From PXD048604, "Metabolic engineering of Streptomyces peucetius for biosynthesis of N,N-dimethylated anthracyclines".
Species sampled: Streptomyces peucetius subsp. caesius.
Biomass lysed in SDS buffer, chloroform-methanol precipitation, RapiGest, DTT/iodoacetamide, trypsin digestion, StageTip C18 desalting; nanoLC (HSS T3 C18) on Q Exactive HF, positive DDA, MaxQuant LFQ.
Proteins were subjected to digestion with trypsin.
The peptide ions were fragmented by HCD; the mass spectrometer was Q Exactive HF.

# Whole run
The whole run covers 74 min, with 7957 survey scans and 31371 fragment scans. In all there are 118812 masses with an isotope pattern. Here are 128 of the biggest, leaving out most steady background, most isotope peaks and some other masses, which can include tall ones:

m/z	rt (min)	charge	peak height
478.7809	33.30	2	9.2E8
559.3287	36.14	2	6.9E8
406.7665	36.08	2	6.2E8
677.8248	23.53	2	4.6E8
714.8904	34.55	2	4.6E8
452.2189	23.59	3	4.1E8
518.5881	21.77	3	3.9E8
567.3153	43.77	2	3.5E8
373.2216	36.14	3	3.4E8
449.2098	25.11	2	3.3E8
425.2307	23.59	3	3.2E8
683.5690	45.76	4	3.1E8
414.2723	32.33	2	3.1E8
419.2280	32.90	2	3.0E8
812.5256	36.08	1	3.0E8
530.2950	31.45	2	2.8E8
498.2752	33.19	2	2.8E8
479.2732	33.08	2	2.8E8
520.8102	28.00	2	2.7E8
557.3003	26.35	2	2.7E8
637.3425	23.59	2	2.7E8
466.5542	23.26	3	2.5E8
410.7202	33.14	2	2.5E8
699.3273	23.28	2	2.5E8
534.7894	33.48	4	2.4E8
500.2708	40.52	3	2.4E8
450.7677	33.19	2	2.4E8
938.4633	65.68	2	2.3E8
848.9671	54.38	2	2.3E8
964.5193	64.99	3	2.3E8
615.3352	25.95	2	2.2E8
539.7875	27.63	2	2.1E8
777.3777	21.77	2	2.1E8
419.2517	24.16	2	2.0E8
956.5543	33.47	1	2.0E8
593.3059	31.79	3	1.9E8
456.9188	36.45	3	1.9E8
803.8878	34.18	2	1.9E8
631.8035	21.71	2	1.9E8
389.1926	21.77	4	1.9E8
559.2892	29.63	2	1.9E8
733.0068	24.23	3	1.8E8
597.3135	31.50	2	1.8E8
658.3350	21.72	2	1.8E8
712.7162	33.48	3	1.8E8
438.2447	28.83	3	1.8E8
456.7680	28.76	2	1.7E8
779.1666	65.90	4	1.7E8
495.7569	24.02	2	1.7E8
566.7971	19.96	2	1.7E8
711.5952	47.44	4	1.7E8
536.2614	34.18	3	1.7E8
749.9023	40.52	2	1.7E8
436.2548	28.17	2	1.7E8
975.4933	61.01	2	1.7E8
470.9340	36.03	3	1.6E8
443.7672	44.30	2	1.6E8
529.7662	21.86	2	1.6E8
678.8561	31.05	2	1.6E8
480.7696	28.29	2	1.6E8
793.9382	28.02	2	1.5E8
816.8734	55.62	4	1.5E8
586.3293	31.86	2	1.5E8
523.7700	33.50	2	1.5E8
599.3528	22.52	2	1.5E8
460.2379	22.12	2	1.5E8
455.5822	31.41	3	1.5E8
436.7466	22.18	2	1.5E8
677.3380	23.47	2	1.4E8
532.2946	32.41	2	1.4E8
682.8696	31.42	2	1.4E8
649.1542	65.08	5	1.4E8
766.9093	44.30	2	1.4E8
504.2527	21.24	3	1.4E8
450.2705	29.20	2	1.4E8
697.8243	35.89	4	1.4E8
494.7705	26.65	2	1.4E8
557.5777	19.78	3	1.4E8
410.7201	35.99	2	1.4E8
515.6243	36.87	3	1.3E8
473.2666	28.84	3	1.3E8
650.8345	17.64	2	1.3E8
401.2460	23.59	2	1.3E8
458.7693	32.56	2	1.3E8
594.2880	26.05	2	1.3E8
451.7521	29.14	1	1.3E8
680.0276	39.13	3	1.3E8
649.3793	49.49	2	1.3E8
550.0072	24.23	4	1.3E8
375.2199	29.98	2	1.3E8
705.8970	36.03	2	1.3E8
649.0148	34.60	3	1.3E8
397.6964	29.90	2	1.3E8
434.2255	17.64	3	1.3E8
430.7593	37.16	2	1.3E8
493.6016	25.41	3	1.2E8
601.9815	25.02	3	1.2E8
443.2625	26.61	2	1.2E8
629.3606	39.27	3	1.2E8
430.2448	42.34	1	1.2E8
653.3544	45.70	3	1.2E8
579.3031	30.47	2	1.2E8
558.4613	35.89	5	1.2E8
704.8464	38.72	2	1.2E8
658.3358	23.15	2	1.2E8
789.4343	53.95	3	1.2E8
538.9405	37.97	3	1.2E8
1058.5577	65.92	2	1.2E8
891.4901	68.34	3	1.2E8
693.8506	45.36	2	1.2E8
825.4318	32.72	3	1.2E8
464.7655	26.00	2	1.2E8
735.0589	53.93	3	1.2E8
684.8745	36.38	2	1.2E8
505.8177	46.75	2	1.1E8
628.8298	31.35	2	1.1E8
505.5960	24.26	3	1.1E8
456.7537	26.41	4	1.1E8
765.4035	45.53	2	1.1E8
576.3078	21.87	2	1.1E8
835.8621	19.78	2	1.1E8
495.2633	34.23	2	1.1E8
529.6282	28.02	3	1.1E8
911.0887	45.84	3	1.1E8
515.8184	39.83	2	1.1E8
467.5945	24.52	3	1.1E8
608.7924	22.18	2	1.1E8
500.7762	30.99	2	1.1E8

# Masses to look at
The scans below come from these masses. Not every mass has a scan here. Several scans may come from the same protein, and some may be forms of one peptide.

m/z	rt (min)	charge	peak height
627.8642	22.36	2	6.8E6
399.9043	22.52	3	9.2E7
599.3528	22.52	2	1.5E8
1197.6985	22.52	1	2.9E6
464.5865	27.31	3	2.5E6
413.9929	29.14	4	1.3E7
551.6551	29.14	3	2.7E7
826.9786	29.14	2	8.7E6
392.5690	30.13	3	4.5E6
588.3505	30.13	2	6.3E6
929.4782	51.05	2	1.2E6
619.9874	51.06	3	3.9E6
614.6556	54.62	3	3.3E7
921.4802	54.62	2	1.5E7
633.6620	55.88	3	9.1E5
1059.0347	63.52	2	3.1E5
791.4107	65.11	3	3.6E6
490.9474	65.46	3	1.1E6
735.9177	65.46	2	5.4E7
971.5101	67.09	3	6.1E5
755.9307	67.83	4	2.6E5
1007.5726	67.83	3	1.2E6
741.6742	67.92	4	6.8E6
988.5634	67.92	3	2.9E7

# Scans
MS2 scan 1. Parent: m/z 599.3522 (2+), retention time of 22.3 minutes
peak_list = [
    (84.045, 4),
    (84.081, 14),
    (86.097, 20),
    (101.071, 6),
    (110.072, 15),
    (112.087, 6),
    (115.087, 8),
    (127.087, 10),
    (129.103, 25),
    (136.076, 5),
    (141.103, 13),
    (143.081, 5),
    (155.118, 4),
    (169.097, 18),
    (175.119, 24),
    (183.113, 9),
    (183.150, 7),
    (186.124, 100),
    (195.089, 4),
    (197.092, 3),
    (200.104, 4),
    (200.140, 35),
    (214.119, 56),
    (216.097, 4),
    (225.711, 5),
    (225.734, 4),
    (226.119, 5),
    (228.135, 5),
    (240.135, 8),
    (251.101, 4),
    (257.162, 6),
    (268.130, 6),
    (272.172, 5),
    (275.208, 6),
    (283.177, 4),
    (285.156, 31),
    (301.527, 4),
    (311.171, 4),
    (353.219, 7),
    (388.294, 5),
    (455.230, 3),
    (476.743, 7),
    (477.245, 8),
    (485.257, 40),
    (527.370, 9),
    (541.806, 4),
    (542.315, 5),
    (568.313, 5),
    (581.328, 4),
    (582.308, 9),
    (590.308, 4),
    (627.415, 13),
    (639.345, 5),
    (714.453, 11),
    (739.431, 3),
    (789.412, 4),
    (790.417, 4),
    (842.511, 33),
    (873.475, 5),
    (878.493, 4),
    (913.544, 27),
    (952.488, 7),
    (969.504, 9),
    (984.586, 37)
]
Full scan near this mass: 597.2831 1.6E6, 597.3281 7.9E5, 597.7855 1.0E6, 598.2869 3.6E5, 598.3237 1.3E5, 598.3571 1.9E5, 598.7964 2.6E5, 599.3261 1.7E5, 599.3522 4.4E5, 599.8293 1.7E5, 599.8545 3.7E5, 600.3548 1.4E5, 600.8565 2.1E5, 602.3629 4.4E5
Identified fragments:
y2 +KK: 275.21
y3 +L: 388.29
y6 +PAA: 627.42
y7 +S: 714.45
y9 +GA: 842.51
y10 +A: 913.54
y11 +A: 984.59
b2 +NV: 214.12
b3 +A: 285.16
y1-H2O: 129.10
b2-NH3: 197.09
b3-NH3: 268.13
a2: 186.12
a3: 257.16
int. AA-CO: 115.09
int. PA-CO: 141.10
int. AA: 143.08
int. PA: 169.10
int. AAG: 200.10
int. GAS: 216.10
int. PAA: 240.14
int. PAAL: 353.22
immonium K-NH3: 84.08
immonium L/I: 86.10
Peptide: NVAAGASPAALKK (99%)

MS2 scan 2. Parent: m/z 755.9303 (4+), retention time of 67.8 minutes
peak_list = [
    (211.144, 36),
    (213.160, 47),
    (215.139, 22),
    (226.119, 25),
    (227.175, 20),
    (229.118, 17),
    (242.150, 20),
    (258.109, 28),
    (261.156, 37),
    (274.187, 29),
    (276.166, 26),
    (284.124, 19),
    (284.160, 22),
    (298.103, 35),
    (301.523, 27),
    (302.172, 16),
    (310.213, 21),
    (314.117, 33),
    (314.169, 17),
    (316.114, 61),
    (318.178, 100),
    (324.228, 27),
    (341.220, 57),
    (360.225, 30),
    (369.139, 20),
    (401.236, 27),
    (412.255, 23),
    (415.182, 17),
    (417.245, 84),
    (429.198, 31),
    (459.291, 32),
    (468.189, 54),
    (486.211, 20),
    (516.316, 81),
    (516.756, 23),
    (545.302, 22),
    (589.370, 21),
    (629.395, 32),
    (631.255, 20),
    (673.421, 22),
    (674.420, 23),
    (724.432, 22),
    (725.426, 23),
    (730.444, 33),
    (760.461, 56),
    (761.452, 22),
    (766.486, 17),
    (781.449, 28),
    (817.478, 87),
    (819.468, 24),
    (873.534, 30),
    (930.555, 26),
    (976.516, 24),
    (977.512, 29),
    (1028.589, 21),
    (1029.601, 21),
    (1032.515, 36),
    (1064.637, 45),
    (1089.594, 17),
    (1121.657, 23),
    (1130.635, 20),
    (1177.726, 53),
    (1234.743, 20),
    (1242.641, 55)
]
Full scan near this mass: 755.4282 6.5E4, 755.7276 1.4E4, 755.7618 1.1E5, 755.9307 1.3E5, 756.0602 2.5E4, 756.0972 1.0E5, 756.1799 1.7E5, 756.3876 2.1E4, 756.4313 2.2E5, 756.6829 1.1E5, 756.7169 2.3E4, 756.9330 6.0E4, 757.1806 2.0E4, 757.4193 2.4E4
Identified fragments: none made
Peptide: unknown

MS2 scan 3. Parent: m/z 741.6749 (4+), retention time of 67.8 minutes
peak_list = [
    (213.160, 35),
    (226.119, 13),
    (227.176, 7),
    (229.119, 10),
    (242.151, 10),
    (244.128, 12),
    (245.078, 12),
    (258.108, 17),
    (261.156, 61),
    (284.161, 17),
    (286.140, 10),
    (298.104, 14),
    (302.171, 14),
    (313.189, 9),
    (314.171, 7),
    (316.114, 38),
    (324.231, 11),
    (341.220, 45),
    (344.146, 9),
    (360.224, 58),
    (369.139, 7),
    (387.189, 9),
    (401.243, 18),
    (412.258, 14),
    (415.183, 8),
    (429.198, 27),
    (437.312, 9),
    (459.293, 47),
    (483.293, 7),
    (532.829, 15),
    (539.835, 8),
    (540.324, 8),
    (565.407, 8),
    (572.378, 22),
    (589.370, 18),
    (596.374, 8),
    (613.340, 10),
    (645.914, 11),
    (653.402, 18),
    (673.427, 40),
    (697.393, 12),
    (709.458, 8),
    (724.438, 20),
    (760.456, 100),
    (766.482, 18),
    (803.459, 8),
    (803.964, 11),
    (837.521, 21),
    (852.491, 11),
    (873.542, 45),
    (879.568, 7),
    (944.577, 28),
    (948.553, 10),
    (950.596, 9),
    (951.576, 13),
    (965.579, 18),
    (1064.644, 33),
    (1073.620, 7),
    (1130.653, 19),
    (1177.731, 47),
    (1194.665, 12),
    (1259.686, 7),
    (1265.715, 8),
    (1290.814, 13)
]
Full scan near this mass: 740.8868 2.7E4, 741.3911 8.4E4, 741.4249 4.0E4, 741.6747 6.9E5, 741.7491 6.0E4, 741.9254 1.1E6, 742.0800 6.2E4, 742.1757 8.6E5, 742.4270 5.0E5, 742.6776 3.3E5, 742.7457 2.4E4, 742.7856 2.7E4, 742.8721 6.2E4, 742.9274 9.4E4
Identified fragments:
y2 +NK: 261.16
y3 +V: 360.22
y4 +V: 459.29
y5 +L: 572.38
y6 +T: 673.43
y7 +S: 760.46
y8 +L: 873.54
y9 +A: 944.58
y10 +E: 1073.62
y11 +G: 1130.65
y12 +E: 1259.69
b2 +VI: 213.16
b3 +Q: 341.22
b4 +A: 412.26
b7 +GGS: 613.34
b10 +KPL: 951.58
b11 +L: 1064.64
b11++: 532.83
b12 +I: 1177.73
b12++: 589.37
b13 +I: 1290.81
b13++: 645.91
b16++ +AED: 803.46
y2-NH3: 244.13
int. LL: 227.18
int. VE: 229.12
int. IQ: 242.15
int. ED: 245.08
int. GEA: 258.11
int. LST-H2O: 284.16
int. VEG: 286.14
int. AED-H2O: 298.10
int. LST: 302.17
int. IQA: 313.19
int. IAE: 314.17
int. AED: 316.11
int. PLL: 324.23
int. EDV: 344.15
int. STLV: 401.24
int. AEDV: 415.18
int. IAED: 429.20
int. PLLI: 437.31
b16++ 13C: 803.96
Peptide: VIQAGGSKPLLIIAEDVEGEALSTLVVNK (99%)

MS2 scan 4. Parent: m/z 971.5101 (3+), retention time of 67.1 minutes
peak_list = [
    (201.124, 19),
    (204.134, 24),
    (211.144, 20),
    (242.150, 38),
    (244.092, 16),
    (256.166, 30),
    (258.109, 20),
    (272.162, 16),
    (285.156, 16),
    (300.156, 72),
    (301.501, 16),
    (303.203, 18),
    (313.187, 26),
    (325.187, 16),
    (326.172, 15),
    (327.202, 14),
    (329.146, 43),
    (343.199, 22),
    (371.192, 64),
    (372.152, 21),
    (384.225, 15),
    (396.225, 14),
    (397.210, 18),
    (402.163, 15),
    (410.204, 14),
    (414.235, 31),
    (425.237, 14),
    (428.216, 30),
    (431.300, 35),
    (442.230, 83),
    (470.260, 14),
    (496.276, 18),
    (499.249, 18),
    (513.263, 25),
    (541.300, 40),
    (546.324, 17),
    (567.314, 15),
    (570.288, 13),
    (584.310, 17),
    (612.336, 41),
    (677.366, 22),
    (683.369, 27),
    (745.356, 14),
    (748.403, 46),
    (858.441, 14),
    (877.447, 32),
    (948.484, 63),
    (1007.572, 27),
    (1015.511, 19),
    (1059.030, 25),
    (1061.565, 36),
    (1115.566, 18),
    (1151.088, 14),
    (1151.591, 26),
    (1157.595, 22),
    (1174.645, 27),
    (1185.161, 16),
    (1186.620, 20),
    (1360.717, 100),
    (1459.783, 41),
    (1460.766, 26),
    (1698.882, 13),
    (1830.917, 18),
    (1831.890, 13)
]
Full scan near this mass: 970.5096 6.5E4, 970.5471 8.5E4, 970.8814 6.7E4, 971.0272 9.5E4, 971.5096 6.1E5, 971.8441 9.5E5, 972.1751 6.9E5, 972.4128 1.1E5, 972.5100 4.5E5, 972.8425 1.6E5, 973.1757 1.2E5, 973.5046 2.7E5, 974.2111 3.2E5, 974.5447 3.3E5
Identified fragments:
y2 +GK: 204.13
y3 +V: 303.20
y4 +K: 431.30
y5 +D: 546.32
y6 +M: 677.37
y7 +A: 748.40
y8 +E: 877.45
y9 +A: 948.48
y10 +I: 1061.57
y11 +L: 1174.65
y13 +GE: 1360.72
y14 +V: 1459.78
y17 +DQQ: 1830.92
y19++ +AQ: 1015.51
y20++ +S: 1059.03
y21++ +L: 1115.57
y22++ +A: 1151.09
y23++ +A: 1186.62
b3 +ADI: 300.16
b4 +A: 371.19
b5 +A: 442.23
b6 +V: 541.30
b7 +A: 612.34
b8 +A: 683.37
y16-NH3: 1698.88
a3: 272.16
a4: 343.20
a5: 414.24
int. LS: 201.12
int. AAV: 242.15
int. QD: 244.09
int. IAA: 256.17
int. QVG: 285.16
int. AAVA: 313.19
int. QDQ: 372.15
int. SAQD: 402.16
y22++ 13C: 1151.59
Peptide: ADIAAVAALSAQDQQVGELIAEAMDKVGK (99%)

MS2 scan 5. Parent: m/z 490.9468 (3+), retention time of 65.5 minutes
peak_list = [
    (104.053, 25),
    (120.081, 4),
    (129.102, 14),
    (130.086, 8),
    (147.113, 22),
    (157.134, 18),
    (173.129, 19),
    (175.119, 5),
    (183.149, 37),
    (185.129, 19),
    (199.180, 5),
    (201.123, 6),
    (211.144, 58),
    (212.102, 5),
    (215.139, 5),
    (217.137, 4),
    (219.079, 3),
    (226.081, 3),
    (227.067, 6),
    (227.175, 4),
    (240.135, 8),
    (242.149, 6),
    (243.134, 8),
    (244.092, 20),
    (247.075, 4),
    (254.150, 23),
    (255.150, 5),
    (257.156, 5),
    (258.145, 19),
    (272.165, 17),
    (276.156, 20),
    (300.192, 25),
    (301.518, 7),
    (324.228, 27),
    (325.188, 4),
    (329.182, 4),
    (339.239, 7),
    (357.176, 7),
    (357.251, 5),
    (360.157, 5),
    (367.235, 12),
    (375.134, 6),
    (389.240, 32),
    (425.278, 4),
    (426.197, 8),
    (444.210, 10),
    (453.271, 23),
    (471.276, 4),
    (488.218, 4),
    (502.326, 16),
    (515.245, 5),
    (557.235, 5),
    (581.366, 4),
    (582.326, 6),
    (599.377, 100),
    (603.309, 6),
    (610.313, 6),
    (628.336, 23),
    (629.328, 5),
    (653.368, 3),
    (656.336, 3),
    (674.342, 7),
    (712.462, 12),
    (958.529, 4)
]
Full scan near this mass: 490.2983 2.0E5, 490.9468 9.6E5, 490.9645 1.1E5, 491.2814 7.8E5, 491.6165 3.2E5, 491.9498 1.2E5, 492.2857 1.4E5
Identified fragments:
y1 +K: 147.11
y2 +E: 276.16
y3 +L: 389.24
y4 +L: 502.33
y5 +P: 599.38
y5++: 300.19
y6 +L: 712.46
y8 +DM: 958.53
b2 +IA: 185.13
b6: 628.34
y1-H2O: 129.10
y1-NH3: 130.09
y2-H2O: 258.15
y5-H2O: 581.37
b3-H2O: 254.15
b4-H2O: 367.24
a2: 157.13
int. SI-CO: 173.13
int. LP-CO: 183.15
int. LL-CO: 199.18
int. SI: 201.12
int. LP: 211.14
int. LE-CO: 215.14
int. DM-CO: 219.08
int. LL: 227.18
int. IQ: 242.15
int. LE: 243.13
int. QD: 244.09
int. DM: 247.08
int. LPL: 324.23
int. SIQ: 329.18
int. IQD: 357.18
int. DML: 360.16
int. QDM: 375.13
int. SIQD: 444.21
int. PLLE: 453.27
int. IQDM: 488.22
immonium M: 104.05
Peptide: IASIQDMLPLLEK (99%)

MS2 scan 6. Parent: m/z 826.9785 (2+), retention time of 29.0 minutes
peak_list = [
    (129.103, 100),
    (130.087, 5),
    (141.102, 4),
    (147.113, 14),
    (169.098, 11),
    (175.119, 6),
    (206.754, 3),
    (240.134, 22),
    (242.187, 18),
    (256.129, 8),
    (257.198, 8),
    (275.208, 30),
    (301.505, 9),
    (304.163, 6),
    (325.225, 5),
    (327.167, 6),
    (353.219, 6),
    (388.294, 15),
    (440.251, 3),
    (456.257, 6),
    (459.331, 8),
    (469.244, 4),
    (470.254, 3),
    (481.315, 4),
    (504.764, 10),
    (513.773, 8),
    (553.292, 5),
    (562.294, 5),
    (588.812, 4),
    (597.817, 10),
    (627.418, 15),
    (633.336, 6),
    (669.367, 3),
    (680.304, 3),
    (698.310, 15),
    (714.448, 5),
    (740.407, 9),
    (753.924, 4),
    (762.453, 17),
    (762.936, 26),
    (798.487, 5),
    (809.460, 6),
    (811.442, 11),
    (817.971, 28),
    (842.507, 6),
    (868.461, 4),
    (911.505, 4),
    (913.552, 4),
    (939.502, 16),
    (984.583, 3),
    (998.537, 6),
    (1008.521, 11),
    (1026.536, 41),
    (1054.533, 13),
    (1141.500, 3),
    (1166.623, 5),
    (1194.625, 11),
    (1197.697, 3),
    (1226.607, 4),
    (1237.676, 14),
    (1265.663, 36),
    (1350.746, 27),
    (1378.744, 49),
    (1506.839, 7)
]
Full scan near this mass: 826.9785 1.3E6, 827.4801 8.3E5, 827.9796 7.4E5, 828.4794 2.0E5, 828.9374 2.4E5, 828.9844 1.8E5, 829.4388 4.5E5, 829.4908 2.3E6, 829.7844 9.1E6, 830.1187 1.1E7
Compared with scan 1, this peptide measures about 455.25 Da heavier. Shared peaks include scan 1's y2, y3, y6, y7, y9, y10 and y11. Moved by the same mass: scan 1's b2 to 669.37 (b6 here), b3 to 740.41 (b7 here).
Identified fragments:
y1 +K: 147.11
y2 +K: 275.21
y3 +L: 388.29
y4 +A: 459.33
y6 +PA: 627.42
y7 +S: 714.45
y9 +GA: 842.51
y10 +A: 913.55
y11 +A: 984.58
y13 +NV: 1197.70
y16++ +GLR: 762.45
b4: 456.26
b6 +NV: 669.37
b7 +A: 740.41
b8 +A: 811.44
b9 +G: 868.46
b10 +A: 939.50
b10++: 470.25
b11 +S: 1026.54
b11++: 513.77
b12++ +P: 562.29
b13 +A: 1194.63
b13++: 597.82
b14 +A: 1265.66
b14++: 633.34
b15 +L: 1378.74
b16 +K: 1506.84
b16++: 753.92
y1-H2O: 129.10
y1-NH3: 130.09
y2-H2O: 257.20
b11-H2O: 1008.52
b11-H2O++: 504.76
b12-H2O++: 553.29
b13-H2O++: 588.81
a10: 911.51
a11: 998.54
a13: 1166.62
a15: 1350.75
parent-H2O++: 817.97
int. PA-CO: 141.10
int. PA: 169.10
int. PAA: 240.13
int. LK: 242.19
int. ASP: 256.13
int. ASPA: 327.17
int. PAAL: 353.22
int. PAALK: 481.32
Peptide: EGLRNVAAGASPAALKK (99%)

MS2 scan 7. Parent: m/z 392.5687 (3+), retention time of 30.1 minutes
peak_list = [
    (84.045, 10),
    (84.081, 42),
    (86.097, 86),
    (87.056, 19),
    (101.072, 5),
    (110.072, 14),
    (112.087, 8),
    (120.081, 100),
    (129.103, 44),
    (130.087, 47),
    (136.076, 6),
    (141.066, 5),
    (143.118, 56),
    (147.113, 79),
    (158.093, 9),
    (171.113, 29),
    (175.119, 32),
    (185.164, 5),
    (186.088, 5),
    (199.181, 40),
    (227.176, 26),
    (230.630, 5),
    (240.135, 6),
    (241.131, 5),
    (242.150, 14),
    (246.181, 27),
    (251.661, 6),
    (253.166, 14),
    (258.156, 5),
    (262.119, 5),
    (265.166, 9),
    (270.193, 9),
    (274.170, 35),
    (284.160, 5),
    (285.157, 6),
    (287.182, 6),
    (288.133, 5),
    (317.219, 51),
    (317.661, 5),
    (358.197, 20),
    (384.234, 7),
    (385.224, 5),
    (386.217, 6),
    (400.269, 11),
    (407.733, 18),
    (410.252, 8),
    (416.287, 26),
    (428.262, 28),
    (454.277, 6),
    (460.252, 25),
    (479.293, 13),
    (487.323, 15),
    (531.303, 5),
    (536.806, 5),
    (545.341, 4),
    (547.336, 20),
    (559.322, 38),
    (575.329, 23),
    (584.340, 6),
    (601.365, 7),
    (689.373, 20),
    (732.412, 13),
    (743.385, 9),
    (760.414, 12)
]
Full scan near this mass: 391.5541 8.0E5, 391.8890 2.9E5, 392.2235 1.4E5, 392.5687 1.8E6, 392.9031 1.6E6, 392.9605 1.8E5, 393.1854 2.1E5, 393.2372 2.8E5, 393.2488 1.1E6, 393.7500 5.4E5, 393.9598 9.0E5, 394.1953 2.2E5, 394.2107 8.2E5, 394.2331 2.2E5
Identified fragments:
y1 +K: 147.11
y2 +V: 246.18
y3 +A: 317.22
y4 +V: 416.29
y5 +A: 487.32
y6 +N: 601.37
b2 +IR: 270.19
b4 +GT: 428.26
b5 +F: 575.33
b6 +N: 689.37
b7 +A: 760.41
y1-H2O: 129.10
y1-NH3: 130.09
y6-NH3: 584.34
b2-NH3: 253.17
b4-H2O: 410.25
b7-NH3: 743.39
a4: 400.27
a5: 547.34
a7: 732.41
int. AV-CO: 143.12
int. NA-CO: 158.09
int. AV: 171.11
int. NA: 186.09
int. AVA: 242.15
int. FN: 262.12
int. NAV: 285.16
immonium K-NH3: 84.08
immonium L/I: 86.10
immonium N: 87.06
immonium R-NH3: 112.09
immonium F: 120.08
Peptide: IRGTFNAVAVK (99%)

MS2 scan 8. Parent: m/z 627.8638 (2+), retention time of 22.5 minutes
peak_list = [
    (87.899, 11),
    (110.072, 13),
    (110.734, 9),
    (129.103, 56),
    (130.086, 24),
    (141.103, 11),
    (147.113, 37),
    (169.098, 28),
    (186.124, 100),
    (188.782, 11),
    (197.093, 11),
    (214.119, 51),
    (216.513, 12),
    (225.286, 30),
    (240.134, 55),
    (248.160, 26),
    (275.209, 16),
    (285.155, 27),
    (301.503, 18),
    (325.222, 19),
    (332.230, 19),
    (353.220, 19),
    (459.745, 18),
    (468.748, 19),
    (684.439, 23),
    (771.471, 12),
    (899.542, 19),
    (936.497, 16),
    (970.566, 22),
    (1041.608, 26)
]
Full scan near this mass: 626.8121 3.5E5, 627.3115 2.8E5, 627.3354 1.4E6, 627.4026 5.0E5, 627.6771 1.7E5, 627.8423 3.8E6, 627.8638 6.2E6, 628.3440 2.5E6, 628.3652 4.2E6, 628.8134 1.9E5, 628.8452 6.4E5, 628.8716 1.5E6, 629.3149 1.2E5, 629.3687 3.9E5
Against scan 1, the neutral mass is about 57.02 Da heavier. The peaks in common include scan 1's b2 and b3. Moved by the same mass: that scan's y2 to 332.23, y6 to 684.44, y7 to 771.47, y9 to 899.54, y10 to 970.57.
Identified fragments:
y1 +K: 147.11
y2 +K[+57.0215]: 332.23
y6: 684.44
y7 +S: 771.47
y9 +GA: 899.54
y10 +A: 970.57
y11 +A: 1041.61
b2 +NV: 214.12
b3 +A: 285.16
y1-H2O: 129.10
y1-NH3: 130.09
b2-NH3: 197.09
a2: 186.12
int. PA-CO: 141.10
int. PA: 169.10
int. PAA: 240.13
int. PAAL: 353.22
Peptide: NVAAGASPAALK[+57.0215]K (70%); or another sequence or form (30%)

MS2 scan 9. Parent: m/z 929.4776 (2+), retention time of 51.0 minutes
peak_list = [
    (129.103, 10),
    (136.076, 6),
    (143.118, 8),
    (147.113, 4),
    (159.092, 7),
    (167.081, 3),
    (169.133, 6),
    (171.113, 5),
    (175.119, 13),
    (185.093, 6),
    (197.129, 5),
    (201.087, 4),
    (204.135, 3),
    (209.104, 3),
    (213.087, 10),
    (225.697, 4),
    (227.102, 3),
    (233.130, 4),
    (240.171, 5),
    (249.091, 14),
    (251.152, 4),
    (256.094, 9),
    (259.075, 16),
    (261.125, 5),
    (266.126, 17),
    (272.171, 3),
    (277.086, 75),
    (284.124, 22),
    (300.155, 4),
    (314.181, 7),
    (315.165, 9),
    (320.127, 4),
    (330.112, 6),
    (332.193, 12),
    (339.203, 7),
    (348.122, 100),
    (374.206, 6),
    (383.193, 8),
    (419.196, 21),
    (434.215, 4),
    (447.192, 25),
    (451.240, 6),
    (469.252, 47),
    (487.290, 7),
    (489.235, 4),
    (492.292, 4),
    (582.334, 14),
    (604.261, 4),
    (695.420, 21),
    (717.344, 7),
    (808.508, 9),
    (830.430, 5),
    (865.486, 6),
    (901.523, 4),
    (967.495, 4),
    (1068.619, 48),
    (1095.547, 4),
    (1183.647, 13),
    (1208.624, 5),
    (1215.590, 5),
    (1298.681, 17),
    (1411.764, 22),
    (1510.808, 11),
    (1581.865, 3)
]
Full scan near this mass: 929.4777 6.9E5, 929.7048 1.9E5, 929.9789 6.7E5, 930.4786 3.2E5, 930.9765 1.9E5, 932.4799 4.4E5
Identified fragments:
y1 +K: 147.11
y2 +G: 204.14
y3 +Q: 332.19
y4 +H: 469.25
y5 +I: 582.33
y6 +L: 695.42
y7 +I: 808.51
y9 +PY: 1068.62
y10 +D: 1183.65
y11 +D: 1298.68
y12 +L: 1411.76
y14 +AV: 1581.87
b2 +M[+15.9949]E: 277.09
b3 +A: 348.12
b4 +V: 447.19
y1-H2O: 129.10
y3-H2O: 314.18
y3-NH3: 315.17
y4-H2O: 451.24
b2-CH4SO: 213.09
b2-H2O: 259.08
b3-CH4SO: 284.12
b3-H2O: 330.11
b4-CH4SO: 383.19
a2: 249.09
a3: 320.13
a4: 419.20
int. AV-CO: 143.12
int. AV: 171.11
int. EA: 201.09
int. PY-CO: 233.13
int. IH: 251.15
int. PY: 261.13
int. HQ: 266.13
int. EAV: 300.16
int. PYI: 374.21
int. PYIL: 487.29
int. DPYI: 489.24
int. LIHQ: 492.29
immonium Y: 136.08
Peptide: M[+15.9949]EAVLDDPYILIHQGK (99%)

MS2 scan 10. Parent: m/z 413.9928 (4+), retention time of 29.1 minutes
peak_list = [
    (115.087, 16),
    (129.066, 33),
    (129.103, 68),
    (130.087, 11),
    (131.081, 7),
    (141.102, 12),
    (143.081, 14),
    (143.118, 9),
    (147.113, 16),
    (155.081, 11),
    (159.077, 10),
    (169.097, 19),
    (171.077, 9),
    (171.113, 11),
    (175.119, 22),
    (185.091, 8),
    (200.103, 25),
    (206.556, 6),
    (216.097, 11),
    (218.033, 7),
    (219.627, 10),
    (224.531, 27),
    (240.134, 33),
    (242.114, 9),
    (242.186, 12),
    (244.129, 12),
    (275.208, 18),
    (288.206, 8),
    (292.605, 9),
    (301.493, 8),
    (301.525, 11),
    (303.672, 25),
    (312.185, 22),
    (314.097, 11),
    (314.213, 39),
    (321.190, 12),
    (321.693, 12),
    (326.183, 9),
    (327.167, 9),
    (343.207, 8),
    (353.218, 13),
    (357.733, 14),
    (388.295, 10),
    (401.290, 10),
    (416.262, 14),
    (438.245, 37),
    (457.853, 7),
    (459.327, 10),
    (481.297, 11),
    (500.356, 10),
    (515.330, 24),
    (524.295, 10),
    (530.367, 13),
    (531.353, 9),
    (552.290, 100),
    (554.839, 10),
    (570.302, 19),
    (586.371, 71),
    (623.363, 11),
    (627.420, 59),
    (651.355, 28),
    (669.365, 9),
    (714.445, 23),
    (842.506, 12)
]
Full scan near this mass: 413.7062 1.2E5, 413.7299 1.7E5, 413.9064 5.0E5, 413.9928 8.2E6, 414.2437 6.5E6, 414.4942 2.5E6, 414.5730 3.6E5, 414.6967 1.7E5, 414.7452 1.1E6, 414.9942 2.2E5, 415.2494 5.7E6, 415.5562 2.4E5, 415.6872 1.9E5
The same neutral mass as scan 6, in a different charge state and at about the same time. The peaks in common include that scan's b6, y1, y2, y3, y4, y6, y7 and y9.
Identified fragments:
y1 +K: 147.11
y2 +K: 275.21
y3 +L: 388.30
y4 +A: 459.33
y5 +A: 530.37
y6 +P: 627.42
y6++: 314.21
y7 +S: 714.45
y7++: 357.73
y9 +GA: 842.51
b5: 570.30
b6 +V: 669.37
y1-H2O: 129.10
y1-NH3: 130.09
b4-H2O: 438.25
b4-H2O++: 219.63
b5-H2O: 552.29
b6-H2O: 651.36
b6-H2O++: 326.18
a2: 159.08
int. AAG: 200.10
int. GAS: 216.10
int. PAA: 240.13
int. ASPA: 327.17
int. PAAL: 353.22
Peptide: EGLRNVAAGASPAALKK (99%)

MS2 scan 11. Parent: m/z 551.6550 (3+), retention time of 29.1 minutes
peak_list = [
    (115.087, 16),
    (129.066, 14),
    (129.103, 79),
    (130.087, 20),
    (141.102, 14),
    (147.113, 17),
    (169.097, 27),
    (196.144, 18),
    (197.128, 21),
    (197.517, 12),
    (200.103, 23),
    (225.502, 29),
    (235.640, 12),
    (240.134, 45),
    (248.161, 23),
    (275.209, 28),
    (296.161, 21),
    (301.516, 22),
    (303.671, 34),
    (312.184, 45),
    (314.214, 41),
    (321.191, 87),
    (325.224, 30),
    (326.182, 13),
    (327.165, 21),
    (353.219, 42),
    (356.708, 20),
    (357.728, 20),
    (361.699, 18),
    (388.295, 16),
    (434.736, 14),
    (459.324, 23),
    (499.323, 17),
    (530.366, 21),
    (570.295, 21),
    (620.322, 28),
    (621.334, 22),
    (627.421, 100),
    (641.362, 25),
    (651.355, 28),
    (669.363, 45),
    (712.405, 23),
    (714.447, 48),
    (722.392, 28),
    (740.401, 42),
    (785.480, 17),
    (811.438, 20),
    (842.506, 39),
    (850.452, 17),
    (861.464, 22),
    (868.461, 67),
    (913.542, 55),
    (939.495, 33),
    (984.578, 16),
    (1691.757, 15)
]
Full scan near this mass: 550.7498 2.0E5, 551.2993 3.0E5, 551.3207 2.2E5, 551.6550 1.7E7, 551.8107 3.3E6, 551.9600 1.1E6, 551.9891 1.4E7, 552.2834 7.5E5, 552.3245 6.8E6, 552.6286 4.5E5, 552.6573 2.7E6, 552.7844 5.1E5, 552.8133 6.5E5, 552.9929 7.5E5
The same neutral mass as scan 6, in a different charge state and at about the same time. Shared peaks include scan 6's y2, y3, y4, y6, y7, y9, y10 and y11.
Identified fragments:
y1 +K: 147.11
y2 +K: 275.21
y3 +L: 388.30
y4 +A: 459.32
y5 +A: 530.37
y6 +P: 627.42
y6++: 314.21
y7 +S: 714.45
y7++: 357.73
y8 +A: 785.48
y9 +G: 842.51
y10 +A: 913.54
y11 +A: 984.58
b5: 570.30
b6 +V: 669.36
b7 +A: 740.40
b8 +A: 811.44
b9 +G: 868.46
b9++: 434.74
b10 +A: 939.50
y1-H2O: 129.10
y1-NH3: 130.09
b6-H2O: 651.36
b6-H2O++: 326.18
b7-H2O: 722.39
b7-H2O++: 361.70
b9-H2O: 850.45
a7: 712.41
int. AG: 129.07
int. PA-CO: 141.10
int. PA: 169.10
int. AAG: 200.10
int. PAA: 240.13
int. ASPA: 327.17
int. PAAL: 353.22
Peptide: EGLRNVAAGASPAALKK (99%)

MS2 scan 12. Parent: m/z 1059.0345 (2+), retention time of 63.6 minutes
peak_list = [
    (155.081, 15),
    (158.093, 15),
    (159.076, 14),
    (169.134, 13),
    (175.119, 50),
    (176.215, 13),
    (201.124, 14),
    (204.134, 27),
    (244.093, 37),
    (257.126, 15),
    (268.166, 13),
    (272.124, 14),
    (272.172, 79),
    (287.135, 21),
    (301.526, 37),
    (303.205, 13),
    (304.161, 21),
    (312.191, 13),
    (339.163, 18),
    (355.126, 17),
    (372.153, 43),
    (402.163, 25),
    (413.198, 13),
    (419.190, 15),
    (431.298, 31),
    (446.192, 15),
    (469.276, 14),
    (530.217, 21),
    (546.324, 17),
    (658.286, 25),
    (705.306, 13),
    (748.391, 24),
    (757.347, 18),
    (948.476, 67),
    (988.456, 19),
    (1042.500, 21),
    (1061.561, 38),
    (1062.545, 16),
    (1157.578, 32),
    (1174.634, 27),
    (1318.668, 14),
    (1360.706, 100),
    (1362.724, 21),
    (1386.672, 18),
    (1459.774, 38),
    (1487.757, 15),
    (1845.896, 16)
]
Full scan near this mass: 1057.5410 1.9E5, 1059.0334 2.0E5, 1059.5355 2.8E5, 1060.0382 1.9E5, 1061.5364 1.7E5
Relative to scan 4, this peptide measures about 795.45 Da lighter. Shared peaks include that scan's y4, y5, y7, y9, y10, y11, y13 and y14.
Identified fragments:
y2 +GK: 204.13
y3 +V: 303.21
y4 +K: 431.30
y5 +D: 546.32
y7 +AM: 748.39
y9 +AE: 948.48
y10 +I: 1061.56
y11 +L: 1174.63
y13 +GE: 1360.71
y14 +V: 1459.77
b2 +SA: 159.08
b3 +Q: 287.14
b4 +D: 402.16
b5 +Q: 530.22
b6 +Q: 658.29
b7 +V: 757.35
int. QD: 244.09
int. QQ: 257.13
int. AEA: 272.12
int. QDQ: 372.15
Peptide: SAQDQQVGELIAEAMDKVGK (99%)

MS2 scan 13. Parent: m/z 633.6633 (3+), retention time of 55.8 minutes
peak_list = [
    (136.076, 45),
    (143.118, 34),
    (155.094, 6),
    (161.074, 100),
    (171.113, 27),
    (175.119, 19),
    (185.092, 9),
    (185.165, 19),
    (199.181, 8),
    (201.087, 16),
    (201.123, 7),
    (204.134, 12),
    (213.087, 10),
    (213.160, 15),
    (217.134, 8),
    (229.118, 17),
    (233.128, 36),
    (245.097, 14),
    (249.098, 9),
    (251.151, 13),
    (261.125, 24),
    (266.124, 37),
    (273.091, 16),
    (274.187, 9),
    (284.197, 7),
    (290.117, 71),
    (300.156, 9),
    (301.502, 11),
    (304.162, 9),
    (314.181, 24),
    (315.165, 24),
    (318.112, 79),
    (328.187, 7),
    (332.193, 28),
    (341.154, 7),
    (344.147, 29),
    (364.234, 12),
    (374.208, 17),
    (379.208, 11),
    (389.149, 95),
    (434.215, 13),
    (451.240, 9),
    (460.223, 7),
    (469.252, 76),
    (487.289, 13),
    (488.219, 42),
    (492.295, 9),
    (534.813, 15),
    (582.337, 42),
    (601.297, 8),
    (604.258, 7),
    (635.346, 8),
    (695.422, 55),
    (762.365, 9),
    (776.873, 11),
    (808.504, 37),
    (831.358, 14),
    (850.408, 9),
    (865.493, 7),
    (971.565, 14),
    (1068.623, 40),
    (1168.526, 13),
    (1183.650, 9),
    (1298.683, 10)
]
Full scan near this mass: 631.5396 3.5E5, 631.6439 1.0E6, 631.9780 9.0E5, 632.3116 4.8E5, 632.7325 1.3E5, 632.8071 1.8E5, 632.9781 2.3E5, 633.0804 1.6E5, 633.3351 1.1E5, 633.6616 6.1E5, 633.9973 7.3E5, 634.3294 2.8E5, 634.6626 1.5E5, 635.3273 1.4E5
Against scan 9, the neutral mass is about 41.03 Da heavier. Recurring here: scan 9's y3, y4, y5, y6, y7, y9, y10 and y11. Moved by the same mass: that scan's b2 to 318.11, b3 to 389.15, b4 to 488.22.
Identified fragments:
y2 +GK: 204.13
y3 +Q: 332.19
y4 +H: 469.25
y5 +I: 582.34
y6 +L: 695.42
y7 +I: 808.50
y8 +Y: 971.57
y9 +P: 1068.62
y9++: 534.81
y10 +D: 1183.65
y11 +D: 1298.68
b2 +[+57.0215]-ME: 318.11
b3 +A: 389.15
b4 +V: 488.22
b5 +L: 601.30
b7 +DD: 831.36
y3-H2O: 314.18
y3-NH3: 315.17
y4-H2O: 451.24
a1: 161.07
a2: 290.12
a4: 460.22
int. AV-CO: 143.12
int. AV: 171.11
int. DP-CO: 185.09
int. VL-CO: 185.17
int. EA: 201.09
int. LD-CO: 201.12
int. DP: 213.09
int. VL: 213.16
int. LD: 229.12
int. PY-CO: 233.13
int. IH: 251.15
int. PY: 261.13
int. HQ: 266.12
int. AVL: 284.20
int. EAV: 300.16
int. VLD: 328.19
int. LDD: 344.15
int. LIH: 364.23
int. PYI: 374.21
int. IHQ: 379.21
int. PYIL: 487.29
int. LIHQ: 492.30
immonium Y: 136.08
Peptide: [+57.0215]-MEAVLDDPYILIHQGK (65%); or M[+57.0215]EAVLDDPYILIHQGK (5%); or another sequence or form (30%)
The doubt is over which residue is modified.

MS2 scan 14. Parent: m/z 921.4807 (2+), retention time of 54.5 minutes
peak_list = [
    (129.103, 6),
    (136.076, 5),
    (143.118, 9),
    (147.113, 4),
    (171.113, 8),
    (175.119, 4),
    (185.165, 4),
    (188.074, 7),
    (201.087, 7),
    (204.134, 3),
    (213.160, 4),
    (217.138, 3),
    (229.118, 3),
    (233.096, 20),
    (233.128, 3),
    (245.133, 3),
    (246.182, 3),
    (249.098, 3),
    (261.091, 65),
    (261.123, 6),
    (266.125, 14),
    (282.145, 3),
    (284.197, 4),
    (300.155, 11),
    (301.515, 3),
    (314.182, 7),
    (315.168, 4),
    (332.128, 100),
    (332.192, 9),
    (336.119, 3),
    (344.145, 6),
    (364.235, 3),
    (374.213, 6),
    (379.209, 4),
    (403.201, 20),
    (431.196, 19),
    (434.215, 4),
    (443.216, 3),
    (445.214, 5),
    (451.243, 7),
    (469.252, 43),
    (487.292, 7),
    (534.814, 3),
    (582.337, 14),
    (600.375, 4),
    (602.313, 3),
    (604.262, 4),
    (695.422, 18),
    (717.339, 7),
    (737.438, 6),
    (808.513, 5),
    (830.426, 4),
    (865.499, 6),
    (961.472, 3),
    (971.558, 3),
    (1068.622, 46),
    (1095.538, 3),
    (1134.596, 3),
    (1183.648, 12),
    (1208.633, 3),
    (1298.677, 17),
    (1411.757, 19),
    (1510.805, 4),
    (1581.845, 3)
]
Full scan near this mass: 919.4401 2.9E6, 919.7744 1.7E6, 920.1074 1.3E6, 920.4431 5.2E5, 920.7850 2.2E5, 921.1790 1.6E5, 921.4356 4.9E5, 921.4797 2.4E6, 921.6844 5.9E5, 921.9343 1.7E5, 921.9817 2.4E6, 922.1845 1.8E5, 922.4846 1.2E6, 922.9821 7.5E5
Relative to scan 9, the neutral mass is about 15.99 Da lighter. The peaks in common include scan 9's y3, y4, y5, y6, y9, y10, y11 and y12. Shifted by that mass: scan 9's b2 to 261.09, b3 to 332.13, b4 to 431.20.
Identified fragments:
y1 +K: 147.11
y2 +G: 204.13
y3 +Q: 332.19
y4 +H: 469.25
y5 +I: 582.34
y6 +L: 695.42
y9 +PYI: 1068.62
y9++: 534.81
y10 +D: 1183.65
y11 +D: 1298.68
y12 +L: 1411.76
b2 +ME: 261.09
b3 +A: 332.13
b4 +V: 431.20
y1-H2O: 129.10
y3-H2O: 314.18
y3-NH3: 315.17
y4-H2O: 451.24
a2: 233.10
a4: 403.20
int. AV-CO: 143.12
int. AV: 171.11
int. VL-CO: 185.17
int. EA: 201.09
int. VL: 213.16
int. LD: 229.12
int. PY-CO: 233.13
int. PY: 261.12
int. HQ: 266.13
int. EAV-H2O: 282.15
int. AVL: 284.20
int. EAV: 300.16
int. LDD: 344.15
int. LIH: 364.24
int. IHQ: 379.21
int. VLDD: 443.22
int. PYIL: 487.29
int. PYILI: 600.38
int. PYILIH: 737.44
immonium Y: 136.08
Peptide: MEAVLDDPYILIHQGK (99%)

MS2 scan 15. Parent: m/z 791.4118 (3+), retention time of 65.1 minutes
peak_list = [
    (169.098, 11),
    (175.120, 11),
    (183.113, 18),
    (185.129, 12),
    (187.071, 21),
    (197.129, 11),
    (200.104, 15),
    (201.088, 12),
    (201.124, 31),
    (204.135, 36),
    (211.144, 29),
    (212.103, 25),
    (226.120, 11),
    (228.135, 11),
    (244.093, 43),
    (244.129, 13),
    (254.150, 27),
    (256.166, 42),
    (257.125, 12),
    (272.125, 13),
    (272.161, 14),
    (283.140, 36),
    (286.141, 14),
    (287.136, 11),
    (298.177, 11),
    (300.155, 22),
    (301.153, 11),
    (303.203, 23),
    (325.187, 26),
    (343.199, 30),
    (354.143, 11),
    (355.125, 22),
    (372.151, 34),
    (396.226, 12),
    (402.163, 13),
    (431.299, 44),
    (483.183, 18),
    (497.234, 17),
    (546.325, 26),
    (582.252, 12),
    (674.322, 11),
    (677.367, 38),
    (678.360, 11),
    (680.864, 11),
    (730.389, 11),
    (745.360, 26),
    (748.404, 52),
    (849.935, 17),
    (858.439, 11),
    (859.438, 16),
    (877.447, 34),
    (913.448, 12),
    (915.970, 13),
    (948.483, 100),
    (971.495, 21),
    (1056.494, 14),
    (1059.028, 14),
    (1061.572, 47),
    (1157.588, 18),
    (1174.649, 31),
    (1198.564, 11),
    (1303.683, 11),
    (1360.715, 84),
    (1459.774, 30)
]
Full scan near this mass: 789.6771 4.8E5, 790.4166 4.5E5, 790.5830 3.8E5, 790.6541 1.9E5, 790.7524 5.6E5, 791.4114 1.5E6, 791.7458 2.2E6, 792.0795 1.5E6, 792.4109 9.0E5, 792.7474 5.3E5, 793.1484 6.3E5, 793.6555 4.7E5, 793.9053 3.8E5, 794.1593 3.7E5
Against scan 12, this peptide measures about 255.16 Da heavier. The peaks in common include that scan's y4, y5, y7, y9, y10, y11, y13 and y14. Moved by the same mass: scan 12's b6 to 913.45 (b9 here).
Identified fragments:
y2 +GK: 204.14
y3 +V: 303.20
y4 +K: 431.30
y5 +D: 546.33
y6 +M: 677.37
y7 +A: 748.40
y8 +E: 877.45
y9 +A: 948.48
y10 +I: 1061.57
y11 +L: 1174.65
y12 +E: 1303.68
y13 +G: 1360.72
y13++: 680.86
y14 +V: 1459.77
y14++: 730.39
y17++ +DQQ: 915.97
y20++ +SAQ: 1059.03
b3 +AAL: 256.17
b4 +S: 343.20
b9: 913.45
b12 +VGE: 1198.56
y8-H2O: 859.44
y16-NH3++: 849.94
y18-NH3++: 971.50
b4-H2O: 325.19
b5-H2O: 396.23
int. LS-H2O: 183.11
int. AL: 185.13
int. GE: 187.07
int. AQ: 200.10
int. AE: 201.09
int. LS: 201.12
int. QV: 228.14
int. QD: 244.09
int. DK: 244.13
int. ALS-H2O: 254.15
int. QQ: 257.13
int. AEA: 272.13
int. ALS: 272.16
int. VGE: 286.14
int. SAQ: 287.14
int. GEL: 300.16
int. QDQ: 372.15
int. SAQD: 402.16
Peptide: AALSAQDQQVGELIAEAMDKVGK (99%)

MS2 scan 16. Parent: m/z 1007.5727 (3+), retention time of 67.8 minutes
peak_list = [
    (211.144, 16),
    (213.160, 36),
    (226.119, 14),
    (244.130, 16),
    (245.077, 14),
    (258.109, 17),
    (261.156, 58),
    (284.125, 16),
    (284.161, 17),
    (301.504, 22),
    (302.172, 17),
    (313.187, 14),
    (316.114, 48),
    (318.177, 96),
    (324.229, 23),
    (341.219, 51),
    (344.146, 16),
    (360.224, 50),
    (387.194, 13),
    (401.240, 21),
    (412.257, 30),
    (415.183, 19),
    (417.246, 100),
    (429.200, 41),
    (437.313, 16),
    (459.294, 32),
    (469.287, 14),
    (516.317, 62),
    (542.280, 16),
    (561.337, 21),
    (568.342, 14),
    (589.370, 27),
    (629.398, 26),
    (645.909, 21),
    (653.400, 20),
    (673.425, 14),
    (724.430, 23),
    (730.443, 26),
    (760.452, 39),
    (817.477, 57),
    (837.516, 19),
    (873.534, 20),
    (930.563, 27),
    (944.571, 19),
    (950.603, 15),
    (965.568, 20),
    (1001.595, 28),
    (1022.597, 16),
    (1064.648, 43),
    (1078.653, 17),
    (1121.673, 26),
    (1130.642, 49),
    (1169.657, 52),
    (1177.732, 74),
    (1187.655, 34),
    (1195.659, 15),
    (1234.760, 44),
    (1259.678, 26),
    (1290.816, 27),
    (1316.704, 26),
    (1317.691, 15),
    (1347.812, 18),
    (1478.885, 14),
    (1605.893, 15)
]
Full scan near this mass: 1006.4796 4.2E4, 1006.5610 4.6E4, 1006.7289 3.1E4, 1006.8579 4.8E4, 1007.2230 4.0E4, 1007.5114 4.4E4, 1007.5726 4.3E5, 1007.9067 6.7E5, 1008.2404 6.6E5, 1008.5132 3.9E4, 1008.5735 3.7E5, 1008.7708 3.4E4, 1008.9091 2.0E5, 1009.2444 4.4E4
Identified fragments: none made
Peptide: unknown

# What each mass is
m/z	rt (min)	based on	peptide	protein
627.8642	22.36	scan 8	NVAAGASPAALK[+57.0215]K (uncertain)	groL, if the peptide is right
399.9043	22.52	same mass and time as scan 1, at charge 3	NVAAGASPAALKK	groL
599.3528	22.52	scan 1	NVAAGASPAALKK	groL
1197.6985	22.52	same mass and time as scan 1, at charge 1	NVAAGASPAALKK	groL
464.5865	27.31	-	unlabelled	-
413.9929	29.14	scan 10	EGLRNVAAGASPAALKK	groL
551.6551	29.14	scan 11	EGLRNVAAGASPAALKK	groL
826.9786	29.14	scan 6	EGLRNVAAGASPAALKK	groL
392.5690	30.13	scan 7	IRGTFNAVAVK	groL
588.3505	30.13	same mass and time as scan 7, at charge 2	IRGTFNAVAVK	groL
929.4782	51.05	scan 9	M[+15.9949]EAVLDDPYILIHQGK	groL
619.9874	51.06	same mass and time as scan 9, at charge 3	M[+15.9949]EAVLDDPYILIHQGK	groL
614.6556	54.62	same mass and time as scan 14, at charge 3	MEAVLDDPYILIHQGK	groL
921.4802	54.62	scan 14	MEAVLDDPYILIHQGK	groL
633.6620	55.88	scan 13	[+57.0215]-MEAVLDDPYILIHQGK (uncertain)	groL, if the peptide is right
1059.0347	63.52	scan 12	SAQDQQVGELIAEAMDKVGK	groL
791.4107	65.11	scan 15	AALSAQDQQVGELIAEAMDKVGK	groL
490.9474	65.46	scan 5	IASIQDMLPLLEK	groL
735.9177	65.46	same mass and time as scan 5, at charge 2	IASIQDMLPLLEK	groL
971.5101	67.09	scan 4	ADIAAVAALSAQDQQVGELIAEAMDKVGK	groL
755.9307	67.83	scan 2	unlabelled	-
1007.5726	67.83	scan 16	unlabelled	-
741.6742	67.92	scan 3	VIQAGGSKPLLIIAEDVEGEALSTLVVNK	groL
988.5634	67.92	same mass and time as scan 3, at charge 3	VIQAGGSKPLLIIAEDVEGEALSTLVVNK	groL

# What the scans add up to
- Scans 1, 3, 4, 5, 6, 7, 9, 10, 11, 12, 14 and 15: 9 peptides of Chaperonin GroEL (groL, A0ABY6IDB0). These scans cover residues 101-117, 141-169 and 209-277 of its 542 residues. Scans 8 and 13 may belong here too.